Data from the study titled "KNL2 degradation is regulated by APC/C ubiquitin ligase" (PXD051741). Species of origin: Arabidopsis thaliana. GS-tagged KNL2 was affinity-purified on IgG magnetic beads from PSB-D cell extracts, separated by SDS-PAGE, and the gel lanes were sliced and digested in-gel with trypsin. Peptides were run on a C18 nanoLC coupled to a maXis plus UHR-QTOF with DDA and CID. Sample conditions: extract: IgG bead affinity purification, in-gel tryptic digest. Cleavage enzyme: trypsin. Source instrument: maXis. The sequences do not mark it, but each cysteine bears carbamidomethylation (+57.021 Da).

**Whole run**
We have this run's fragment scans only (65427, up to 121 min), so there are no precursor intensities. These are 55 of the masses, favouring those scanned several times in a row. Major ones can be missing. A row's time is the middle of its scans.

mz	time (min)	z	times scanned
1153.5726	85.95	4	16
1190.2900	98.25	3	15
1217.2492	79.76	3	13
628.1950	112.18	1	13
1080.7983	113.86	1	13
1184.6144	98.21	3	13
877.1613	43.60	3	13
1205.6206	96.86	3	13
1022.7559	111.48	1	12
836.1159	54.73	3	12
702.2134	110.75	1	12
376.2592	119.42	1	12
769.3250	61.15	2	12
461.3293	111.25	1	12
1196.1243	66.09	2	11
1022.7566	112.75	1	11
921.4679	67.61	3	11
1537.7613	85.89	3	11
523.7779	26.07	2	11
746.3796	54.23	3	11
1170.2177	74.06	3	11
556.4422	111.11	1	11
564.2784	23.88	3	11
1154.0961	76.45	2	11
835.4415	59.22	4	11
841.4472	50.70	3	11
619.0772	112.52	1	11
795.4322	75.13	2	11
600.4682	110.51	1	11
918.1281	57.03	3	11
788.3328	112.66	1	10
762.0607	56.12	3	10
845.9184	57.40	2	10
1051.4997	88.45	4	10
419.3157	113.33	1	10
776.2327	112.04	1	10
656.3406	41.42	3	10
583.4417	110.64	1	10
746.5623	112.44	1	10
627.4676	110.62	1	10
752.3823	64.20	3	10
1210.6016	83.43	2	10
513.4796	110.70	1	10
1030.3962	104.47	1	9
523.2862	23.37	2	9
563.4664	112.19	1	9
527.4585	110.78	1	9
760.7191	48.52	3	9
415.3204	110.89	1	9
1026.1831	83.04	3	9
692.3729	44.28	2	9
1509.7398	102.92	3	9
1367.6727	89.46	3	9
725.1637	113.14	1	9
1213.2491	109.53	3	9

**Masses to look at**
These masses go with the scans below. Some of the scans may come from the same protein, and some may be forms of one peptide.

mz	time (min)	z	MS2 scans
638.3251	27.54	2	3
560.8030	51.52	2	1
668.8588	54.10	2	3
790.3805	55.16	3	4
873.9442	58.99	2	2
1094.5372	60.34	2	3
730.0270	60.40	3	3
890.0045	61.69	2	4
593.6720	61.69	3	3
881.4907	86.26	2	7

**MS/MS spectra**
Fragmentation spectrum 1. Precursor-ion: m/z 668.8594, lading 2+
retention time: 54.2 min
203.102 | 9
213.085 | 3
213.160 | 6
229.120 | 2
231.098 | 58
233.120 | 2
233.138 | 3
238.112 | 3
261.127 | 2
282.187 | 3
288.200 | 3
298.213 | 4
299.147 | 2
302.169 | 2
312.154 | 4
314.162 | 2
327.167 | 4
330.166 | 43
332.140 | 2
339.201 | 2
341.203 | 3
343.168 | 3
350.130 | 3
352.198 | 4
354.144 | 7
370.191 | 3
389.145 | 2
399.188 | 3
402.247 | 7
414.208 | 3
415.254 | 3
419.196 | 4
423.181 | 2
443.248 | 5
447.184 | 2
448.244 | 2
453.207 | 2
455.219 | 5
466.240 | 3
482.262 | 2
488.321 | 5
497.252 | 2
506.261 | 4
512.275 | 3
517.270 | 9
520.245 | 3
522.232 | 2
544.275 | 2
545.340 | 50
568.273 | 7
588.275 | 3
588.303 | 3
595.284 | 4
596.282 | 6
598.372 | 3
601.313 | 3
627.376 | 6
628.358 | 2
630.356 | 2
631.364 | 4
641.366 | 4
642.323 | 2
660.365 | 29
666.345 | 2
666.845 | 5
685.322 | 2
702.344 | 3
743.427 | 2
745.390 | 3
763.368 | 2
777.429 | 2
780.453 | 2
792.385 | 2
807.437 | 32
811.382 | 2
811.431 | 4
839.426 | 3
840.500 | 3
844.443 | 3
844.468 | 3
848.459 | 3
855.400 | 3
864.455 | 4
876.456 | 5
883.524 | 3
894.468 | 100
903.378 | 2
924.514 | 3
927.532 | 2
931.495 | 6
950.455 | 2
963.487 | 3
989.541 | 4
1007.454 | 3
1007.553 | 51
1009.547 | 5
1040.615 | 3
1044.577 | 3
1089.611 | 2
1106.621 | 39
Assignments: 203.102: a2, 213.085: b2-H2O, 213.160: internal VL, 229.120: internal EV, 231.098: b2, 288.200: y2, 302.169: a3, 312.154: b3-H2O, 330.166: b3, 415.254: a4, 443.248: b4, 488.321: y4, 512.275: b5-H2O, 545.340: y5, 660.365: y6, 792.385: b7, 807.437: y7, 876.456: y8-H2O, 894.468: y8, 989.541: y9-H2O, 1007.553: y9, 1106.621: y10
Candidate: TEVLSFDGSILR (confidence 0.99)

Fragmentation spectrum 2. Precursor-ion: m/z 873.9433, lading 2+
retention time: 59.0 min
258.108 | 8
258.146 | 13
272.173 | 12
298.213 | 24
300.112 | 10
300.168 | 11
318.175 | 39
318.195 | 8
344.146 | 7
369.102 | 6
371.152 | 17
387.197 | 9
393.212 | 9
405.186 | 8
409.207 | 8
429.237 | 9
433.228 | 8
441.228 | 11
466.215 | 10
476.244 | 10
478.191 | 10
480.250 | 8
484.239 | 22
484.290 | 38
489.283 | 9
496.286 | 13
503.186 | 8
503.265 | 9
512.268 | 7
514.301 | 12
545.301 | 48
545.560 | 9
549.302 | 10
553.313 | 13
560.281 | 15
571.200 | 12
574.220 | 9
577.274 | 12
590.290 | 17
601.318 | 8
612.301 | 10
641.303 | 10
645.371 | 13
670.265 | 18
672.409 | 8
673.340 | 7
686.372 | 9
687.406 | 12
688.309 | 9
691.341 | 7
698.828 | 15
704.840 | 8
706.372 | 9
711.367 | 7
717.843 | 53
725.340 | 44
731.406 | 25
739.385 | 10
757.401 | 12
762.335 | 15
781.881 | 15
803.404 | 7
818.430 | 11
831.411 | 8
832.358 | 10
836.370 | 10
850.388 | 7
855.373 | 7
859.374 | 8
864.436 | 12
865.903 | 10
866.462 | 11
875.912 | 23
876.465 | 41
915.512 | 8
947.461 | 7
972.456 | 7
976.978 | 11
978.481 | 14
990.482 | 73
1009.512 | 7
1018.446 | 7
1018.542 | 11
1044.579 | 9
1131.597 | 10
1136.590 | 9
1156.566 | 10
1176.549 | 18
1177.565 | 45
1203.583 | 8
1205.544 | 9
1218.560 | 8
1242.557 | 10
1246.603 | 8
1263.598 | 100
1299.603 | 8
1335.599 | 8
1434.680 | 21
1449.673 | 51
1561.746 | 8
Assignments: 298.213: b3, 300.168: y3-H2O, 318.175: y3, 484.290: b4, 545.301: y6, 553.313: b5-H2O, 725.340: y14++, 731.406: y8, 739.385: b6-H2O, 757.401: b6, 781.881: y15++, 818.430: y9, 972.456: y11-H2O, 990.482: y11, 1176.549: y12, 1263.598: y13, 1449.673: y14
Candidate: AIIWSWDGSSVGGLGNK (confidence 0.99)

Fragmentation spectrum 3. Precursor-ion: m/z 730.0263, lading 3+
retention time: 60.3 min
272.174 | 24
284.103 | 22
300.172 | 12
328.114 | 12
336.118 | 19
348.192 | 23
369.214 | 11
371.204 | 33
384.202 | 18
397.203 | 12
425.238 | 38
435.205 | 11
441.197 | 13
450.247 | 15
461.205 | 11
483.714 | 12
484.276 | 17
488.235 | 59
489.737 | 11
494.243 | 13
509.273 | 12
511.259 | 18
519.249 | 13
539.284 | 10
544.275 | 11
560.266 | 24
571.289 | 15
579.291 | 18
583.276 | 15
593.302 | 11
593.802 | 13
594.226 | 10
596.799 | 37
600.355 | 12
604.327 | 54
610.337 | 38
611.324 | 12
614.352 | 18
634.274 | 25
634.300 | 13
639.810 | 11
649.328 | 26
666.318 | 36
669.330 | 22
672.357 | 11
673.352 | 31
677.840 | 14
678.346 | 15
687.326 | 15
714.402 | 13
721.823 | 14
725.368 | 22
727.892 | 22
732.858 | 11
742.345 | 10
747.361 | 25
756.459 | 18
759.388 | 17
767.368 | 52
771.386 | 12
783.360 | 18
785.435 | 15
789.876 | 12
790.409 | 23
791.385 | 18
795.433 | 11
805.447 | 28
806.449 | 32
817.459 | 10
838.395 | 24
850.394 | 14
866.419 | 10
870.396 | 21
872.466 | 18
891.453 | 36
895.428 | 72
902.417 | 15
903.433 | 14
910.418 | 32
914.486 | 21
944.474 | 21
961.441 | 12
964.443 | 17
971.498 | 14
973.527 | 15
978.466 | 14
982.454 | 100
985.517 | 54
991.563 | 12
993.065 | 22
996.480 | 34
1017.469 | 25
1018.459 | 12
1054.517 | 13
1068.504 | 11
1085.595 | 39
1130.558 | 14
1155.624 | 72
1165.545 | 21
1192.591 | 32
Assignments: 284.103: b2-NH3, 425.238: internal PLVD, 450.247: y3, 494.243: b4-NH3, 511.259: b4, 579.291: y4, 593.302: b5-NH3, 596.799: y11++, 610.337: b5, 666.318: y5, 725.368: b6, 767.368: y6, 789.876: y15++, 838.395: y7, 891.453: b8-H2O, 895.428: y8, 944.474: y18++, 964.443: y9-H2O, 978.466: b9-H2O, 982.454: y9, 996.480: b9, 1192.591: y11
Candidate: WNPLVDPSSPISGATSEFQR (confidence 0.99)

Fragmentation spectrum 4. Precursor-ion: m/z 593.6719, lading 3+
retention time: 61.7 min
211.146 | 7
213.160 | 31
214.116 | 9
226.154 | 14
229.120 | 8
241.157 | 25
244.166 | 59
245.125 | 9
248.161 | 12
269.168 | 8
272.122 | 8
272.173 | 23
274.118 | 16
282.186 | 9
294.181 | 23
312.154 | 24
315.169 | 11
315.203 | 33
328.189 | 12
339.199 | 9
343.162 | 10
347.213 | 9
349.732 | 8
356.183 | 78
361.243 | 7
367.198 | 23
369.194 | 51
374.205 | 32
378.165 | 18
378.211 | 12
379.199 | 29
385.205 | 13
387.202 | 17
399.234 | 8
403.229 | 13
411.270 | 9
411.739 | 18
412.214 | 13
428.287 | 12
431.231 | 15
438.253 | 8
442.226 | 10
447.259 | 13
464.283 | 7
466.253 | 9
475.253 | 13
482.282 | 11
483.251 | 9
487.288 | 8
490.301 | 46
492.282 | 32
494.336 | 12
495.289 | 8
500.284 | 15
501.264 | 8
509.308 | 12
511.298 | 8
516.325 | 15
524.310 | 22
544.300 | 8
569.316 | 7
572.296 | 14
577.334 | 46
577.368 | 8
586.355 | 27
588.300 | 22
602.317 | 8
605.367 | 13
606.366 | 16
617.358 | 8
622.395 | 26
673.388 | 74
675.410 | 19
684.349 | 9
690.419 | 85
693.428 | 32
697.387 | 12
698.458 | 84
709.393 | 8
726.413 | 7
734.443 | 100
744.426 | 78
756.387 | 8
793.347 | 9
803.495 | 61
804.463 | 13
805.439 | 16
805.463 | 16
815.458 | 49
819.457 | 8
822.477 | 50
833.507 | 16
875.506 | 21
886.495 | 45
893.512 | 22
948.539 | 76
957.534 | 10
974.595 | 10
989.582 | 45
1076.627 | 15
Assignments: 226.154: y2-H2O, 244.166: y2, 272.122: internal AEA, 315.203: y3, 328.189: y7-H2O++, 343.162: internal AEAA, 378.211: b4-H2O, 379.199: b4-NH3, 385.205: internal IAEA, 399.234: y9-H2O++, 428.287: y4, 492.282: b5-NH3, 494.336: internal PVALI, 509.308: b5, 586.355: y6, 605.367: b6-NH3, 622.395: b6, 673.388: y7, 675.410: b7-H2O, 693.428: b7, 726.413: y8-H2O, 744.426: y8, 804.463: b8-H2O, 805.439: b8-NH3, 815.458: y9, 822.477: b8, 875.506: b9-H2O, 886.495: y10, 893.512: b9, 957.534: y11
Candidate: QPVALIAEAAAASASLAPK (confidence 0.99)

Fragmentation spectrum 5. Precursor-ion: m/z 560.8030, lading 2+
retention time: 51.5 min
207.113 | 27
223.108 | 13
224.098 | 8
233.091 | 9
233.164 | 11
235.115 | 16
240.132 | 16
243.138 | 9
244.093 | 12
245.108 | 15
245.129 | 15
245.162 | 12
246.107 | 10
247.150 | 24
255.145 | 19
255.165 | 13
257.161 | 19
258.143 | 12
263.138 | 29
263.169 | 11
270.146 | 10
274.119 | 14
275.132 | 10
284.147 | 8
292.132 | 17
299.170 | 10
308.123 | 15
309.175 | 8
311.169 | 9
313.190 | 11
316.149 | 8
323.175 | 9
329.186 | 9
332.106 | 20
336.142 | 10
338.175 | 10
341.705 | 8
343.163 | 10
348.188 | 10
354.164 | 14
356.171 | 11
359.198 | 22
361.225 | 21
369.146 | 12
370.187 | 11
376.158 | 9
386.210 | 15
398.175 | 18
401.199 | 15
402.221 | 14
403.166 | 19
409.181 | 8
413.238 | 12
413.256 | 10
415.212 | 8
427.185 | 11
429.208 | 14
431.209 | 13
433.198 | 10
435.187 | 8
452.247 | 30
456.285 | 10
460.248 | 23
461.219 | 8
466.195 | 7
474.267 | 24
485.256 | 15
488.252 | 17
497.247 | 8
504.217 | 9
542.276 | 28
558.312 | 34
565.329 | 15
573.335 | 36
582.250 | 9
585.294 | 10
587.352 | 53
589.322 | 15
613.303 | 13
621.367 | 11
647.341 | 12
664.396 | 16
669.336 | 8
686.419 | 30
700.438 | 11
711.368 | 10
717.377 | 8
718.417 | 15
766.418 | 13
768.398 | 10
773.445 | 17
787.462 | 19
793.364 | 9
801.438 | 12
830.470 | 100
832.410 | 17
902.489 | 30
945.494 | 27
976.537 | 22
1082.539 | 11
Assignments: 257.161: y2-NH3, 386.210: y3-NH3, 403.166: b4-H2O, 474.267: y4, 587.352: y5, 647.341: b6, 700.438: y6, 787.462: y7, 902.489: y8
Candidate: AFDSILAEVR (confidence 0.90)

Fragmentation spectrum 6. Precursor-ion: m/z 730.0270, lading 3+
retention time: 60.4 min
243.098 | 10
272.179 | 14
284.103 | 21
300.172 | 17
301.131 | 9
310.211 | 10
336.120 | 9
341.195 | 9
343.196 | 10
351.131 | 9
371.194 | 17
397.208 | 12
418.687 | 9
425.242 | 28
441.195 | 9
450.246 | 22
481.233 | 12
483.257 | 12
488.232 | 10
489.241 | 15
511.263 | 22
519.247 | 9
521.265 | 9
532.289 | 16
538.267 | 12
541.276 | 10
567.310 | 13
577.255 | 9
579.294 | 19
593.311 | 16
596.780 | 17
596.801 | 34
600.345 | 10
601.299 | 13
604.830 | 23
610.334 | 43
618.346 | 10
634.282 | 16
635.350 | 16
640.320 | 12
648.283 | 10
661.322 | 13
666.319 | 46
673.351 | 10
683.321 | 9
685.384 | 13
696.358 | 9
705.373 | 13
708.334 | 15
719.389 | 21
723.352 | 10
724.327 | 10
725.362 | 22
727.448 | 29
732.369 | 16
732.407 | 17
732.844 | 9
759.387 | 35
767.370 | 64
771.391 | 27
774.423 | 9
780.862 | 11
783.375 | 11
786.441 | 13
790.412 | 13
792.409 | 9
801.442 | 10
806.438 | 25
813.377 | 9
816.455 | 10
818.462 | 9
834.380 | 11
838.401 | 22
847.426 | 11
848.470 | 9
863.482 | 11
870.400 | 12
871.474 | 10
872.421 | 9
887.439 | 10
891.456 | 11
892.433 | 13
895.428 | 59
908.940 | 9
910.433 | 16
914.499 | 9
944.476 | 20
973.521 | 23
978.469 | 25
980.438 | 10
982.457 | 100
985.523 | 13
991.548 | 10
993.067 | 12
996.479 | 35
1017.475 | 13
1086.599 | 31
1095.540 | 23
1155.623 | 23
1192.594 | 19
Same precursor as scan 3 and at about the same time. The peaks in common include scan 3's y5, y6, y7, y8, y9, y11, y11++ and y18++.
Assignments: 284.103: b2-NH3, 301.131: b2, 310.211: internal PLV, 425.242: internal PLVD, 450.246: y3, 511.263: b4, 579.294: y4, 593.311: b5-NH3, 596.801: y11++, 610.334: b5, 640.320: y12++, 666.319: y5, 708.334: b6-NH3, 723.352: y14-H2O++, 725.362: b6, 767.370: y6, 780.862: y15-H2O++, 838.401: y7, 887.439: y17-NH3++, 895.428: y8, 944.476: y18++, 978.469: b9-H2O, 982.457: y9, 996.479: b9, 1095.540: y10, 1192.594: y11
Candidate: WNPLVDPSSPISGATSEFQR (confidence 0.99)

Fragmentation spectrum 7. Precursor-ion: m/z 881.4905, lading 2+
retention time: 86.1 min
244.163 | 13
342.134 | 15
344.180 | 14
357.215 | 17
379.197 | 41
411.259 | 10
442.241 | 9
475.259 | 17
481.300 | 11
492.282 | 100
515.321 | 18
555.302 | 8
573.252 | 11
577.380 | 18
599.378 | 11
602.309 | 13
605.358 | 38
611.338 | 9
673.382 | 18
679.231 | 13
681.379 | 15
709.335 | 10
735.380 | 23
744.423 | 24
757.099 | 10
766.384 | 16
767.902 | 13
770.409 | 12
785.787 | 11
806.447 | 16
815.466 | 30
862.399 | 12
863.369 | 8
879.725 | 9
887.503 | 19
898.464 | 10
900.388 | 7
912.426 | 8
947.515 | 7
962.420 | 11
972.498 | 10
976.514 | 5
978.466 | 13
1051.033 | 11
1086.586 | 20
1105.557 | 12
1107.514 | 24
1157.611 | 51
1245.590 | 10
Relative to scan 4, the neutral mass is about 17.03 Da lighter. Recurring here: scan 4's y2, y7, y8 and y9. Moved by the same mass: scan 4's b5 to 492.282, b6 to 605.358.
Assignments: 244.163: y2, 379.197: b4, 411.259: y4-NH3, 475.259: b5-NH3, 492.282: b5, 515.321: y5, 605.358: b6, 673.382: y7, 744.423: y8, 815.466: y9, 947.515: b10, 1086.586: y12, 1157.611: y13
Candidate: [Gln->pyro-Glu]-QPVALIAEAAAASASLAPK (confidence 0.99)

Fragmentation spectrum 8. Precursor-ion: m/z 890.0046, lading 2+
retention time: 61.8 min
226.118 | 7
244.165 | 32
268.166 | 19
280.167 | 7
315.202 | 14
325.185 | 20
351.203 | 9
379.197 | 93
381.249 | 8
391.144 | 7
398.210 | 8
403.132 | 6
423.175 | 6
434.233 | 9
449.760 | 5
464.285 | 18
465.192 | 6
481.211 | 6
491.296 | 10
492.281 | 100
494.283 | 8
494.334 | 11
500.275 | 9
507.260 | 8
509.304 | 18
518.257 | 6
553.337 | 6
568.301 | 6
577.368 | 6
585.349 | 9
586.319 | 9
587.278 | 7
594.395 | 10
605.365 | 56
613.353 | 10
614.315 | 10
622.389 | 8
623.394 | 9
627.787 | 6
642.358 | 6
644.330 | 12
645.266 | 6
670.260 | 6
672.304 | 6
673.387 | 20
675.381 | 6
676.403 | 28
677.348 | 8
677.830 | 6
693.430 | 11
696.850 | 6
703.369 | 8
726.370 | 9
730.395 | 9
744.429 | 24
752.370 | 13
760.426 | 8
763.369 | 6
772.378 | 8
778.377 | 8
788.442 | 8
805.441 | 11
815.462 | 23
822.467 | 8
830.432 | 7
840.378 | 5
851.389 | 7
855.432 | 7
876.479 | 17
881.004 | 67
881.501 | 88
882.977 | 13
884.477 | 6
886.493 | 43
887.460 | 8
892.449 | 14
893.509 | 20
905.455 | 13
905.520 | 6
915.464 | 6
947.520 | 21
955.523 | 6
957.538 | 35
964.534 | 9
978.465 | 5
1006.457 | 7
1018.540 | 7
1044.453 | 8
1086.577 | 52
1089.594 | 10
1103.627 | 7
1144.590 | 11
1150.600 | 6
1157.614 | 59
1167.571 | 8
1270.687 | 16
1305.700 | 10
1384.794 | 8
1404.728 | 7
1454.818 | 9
The same neutral mass as scan 4, at another charge and at about the same time. Shared peaks include that scan's b9, y2, y3, y7, y8, y9, y10 and y11.
Assignments: 226.118: b2, 244.165: y2, 268.166: internal PVA, 315.202: y3, 325.185: b3, 379.197: b4-NH3, 381.249: internal PVAL, 491.296: b5-H2O, 492.281: b5-NH3, 494.334: internal PVALI, 509.304: b5, 594.395: a6, 605.365: b6-NH3, 622.389: b6, 673.387: y7, 676.403: b7-NH3, 693.430: b7, 744.429: y8, 805.441: b8-NH3, 815.462: y9, 822.467: b8, 876.479: b9-NH3, 881.004: precursor-H2O++, 881.501: precursor-NH3++, 886.493: y10, 893.509: b9, 947.520: b10-NH3, 957.538: y11, 964.534: b10, 1018.540: b11-NH3, 1086.577: y12, 1089.594: b12-NH3, 1157.614: y13, 1270.687: y14, 1454.818: y16
Candidate: QPVALIAEAAAASASLAPK (confidence 0.99)

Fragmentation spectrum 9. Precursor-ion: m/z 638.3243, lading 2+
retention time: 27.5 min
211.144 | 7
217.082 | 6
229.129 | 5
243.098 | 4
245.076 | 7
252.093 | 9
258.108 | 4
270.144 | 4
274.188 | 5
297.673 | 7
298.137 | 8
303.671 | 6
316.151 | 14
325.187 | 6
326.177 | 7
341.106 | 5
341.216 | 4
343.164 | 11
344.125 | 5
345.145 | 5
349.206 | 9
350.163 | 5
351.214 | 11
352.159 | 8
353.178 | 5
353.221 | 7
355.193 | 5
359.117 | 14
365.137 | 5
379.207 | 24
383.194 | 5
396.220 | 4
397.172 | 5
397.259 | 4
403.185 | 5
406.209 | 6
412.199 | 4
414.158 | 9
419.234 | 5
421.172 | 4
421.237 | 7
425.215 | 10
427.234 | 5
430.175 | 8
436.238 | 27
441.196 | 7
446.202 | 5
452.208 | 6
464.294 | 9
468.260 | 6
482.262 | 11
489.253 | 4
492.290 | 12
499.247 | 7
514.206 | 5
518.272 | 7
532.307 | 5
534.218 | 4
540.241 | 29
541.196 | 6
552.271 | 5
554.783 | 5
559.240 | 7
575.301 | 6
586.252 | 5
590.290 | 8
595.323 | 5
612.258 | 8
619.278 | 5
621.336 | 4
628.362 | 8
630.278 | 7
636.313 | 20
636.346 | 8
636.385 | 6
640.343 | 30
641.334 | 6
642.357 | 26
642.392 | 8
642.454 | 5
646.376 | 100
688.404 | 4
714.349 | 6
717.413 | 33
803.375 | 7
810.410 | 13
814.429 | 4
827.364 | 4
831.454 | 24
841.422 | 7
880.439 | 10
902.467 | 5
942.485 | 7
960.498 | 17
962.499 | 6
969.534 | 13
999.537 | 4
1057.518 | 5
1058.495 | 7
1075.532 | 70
Assignments: 298.137: b3-H2O, 316.151: b3, 341.106: internal DEN-H2O, 349.206: y3, 359.117: internal DEN, 436.238: y4, 532.307: y5-NH3, 559.240: b5, 612.258: b6-H2O, 628.362: y6-H2O, 630.278: b6, 646.376: y6, 717.413: y7, 814.429: y8-NH3, 831.454: y8, 942.485: y9-H2O, 960.498: y9, 1057.518: y10-H2O, 1058.495: y10-NH3, 1075.532: y10
Candidate: SIDENAPLSTTK (confidence 0.99)

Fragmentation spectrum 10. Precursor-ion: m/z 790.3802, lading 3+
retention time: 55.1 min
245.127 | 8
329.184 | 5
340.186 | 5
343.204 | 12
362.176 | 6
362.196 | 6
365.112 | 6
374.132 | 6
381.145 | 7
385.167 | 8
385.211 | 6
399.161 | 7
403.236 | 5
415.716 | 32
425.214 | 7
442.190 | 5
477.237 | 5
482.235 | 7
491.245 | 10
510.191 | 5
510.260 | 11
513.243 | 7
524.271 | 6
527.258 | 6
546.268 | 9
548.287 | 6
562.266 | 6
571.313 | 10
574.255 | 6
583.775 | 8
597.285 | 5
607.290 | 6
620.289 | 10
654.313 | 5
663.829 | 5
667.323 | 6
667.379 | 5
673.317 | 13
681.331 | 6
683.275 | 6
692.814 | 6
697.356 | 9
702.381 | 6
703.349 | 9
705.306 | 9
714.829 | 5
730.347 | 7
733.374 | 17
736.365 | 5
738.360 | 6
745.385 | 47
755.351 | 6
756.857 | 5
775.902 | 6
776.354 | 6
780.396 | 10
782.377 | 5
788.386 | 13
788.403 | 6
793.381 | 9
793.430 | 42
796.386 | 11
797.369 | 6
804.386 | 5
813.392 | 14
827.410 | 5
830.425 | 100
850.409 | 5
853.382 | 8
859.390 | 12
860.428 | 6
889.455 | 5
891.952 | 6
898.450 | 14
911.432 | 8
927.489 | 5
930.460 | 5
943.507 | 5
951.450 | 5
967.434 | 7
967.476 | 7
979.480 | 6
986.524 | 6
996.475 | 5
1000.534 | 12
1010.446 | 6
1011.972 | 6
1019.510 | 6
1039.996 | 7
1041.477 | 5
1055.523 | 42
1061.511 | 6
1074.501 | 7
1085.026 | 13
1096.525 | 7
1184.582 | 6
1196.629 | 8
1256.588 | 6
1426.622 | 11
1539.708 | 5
Assignments: 340.186: internal PLE, 374.132: b4, 415.716: y7++, 491.245: y4, 574.255: b6, 620.289: y5, 683.275: internal PHFGDE, 705.306: b14-NH3++, 733.374: y6, 813.392: y7-NH3, 830.425: y7, 898.450: y16++, 943.507: y8, 1000.534: y9, 1426.622: b14, 1539.708: b15
Candidate: NSDGSIPHFGDELGLPLEENTK (confidence 0.90)

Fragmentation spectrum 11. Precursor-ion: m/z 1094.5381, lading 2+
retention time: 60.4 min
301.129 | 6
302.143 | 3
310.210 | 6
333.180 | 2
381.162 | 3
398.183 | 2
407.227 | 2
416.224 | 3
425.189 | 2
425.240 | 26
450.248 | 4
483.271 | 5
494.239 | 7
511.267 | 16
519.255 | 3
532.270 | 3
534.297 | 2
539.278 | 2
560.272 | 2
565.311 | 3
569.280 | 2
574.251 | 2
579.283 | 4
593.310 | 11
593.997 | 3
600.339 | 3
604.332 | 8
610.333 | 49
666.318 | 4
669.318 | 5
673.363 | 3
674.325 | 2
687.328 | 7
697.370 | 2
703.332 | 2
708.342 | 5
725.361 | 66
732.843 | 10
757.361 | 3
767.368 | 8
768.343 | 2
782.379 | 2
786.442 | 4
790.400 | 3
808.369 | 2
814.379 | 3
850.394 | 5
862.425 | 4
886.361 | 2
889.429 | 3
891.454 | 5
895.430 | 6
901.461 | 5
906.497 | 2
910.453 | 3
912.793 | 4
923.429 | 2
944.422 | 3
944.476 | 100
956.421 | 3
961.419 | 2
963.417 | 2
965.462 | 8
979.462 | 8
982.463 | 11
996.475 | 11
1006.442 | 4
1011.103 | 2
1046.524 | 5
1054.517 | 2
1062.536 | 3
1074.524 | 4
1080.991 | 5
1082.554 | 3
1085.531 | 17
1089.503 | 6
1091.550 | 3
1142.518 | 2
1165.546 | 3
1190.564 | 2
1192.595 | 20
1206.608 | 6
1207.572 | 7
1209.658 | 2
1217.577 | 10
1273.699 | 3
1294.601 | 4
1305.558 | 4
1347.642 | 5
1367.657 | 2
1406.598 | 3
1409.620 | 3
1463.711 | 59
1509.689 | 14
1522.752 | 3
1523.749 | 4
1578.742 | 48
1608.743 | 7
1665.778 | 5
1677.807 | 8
Same neutral mass as scan 6, in a different charge state and at about the same time. The peaks in common include that scan's y3, y4, y5, y6, y8, y9, y11 and y18++.
Assignments: 301.129: b2, 310.210: internal PLV, 381.162: b3-NH3, 398.183: b3, 425.240: internal PLVD, 450.248: y3, 483.271: a4, 494.239: b4-NH3, 511.267: b4, 539.278: y10-H2O++, 579.283: y4, 593.310: b5-NH3, 610.333: b5, 666.318: y5, 697.370: a6, 708.342: b6-NH3, 725.361: b6, 767.368: y6, 895.430: y8, 944.476: y18++, 979.462: b9-NH3, 982.463: y9, 996.475: b9, 1085.531: precursor-H2O++, 1192.595: y11, 1206.608: b11, 1463.711: y14, 1522.752: b15, 1523.749: b15 13C, 1578.742: y15, 1677.807: y16
Candidate: WNPLVDPSSPISGATSEFQR (confidence 0.99)

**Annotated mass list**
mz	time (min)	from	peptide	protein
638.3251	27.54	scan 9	SIDENAPLSTTK	T9I1.1
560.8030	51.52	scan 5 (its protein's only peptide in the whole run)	AFDSILAEVR	DHS1 (rests on one peptide)
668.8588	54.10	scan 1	TEVLSFDGSILR	T9I1.1
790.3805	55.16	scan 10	NSDGSIPHFGDELGLPLEENTK	T9I1.1
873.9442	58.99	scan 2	AIIWSWDGSSVGGLGNK	T9I1.1
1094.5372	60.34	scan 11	WNPLVDPSSPISGATSEFQR	T9I1.1
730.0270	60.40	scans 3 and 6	WNPLVDPSSPISGATSEFQR	T9I1.1
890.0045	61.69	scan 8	QPVALIAEAAAASASLAPK	T9I1.1
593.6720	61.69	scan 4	QPVALIAEAAAASASLAPK	T9I1.1
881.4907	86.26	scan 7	[Gln->pyro-Glu]-QPVALIAEAAAASASLAPK	T9I1.1

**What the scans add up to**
- Scans 1, 2, 3, 4, 6, 7, 8, 9, 10 and 11: 6 peptides of Uncharacterized protein T9I1.1 (T9I1.1, Q9C7J0). These scans cover residues 684-700, 751-772, 906-925, 936-947, 961-972 and 1010-1028 of its 1028 residues.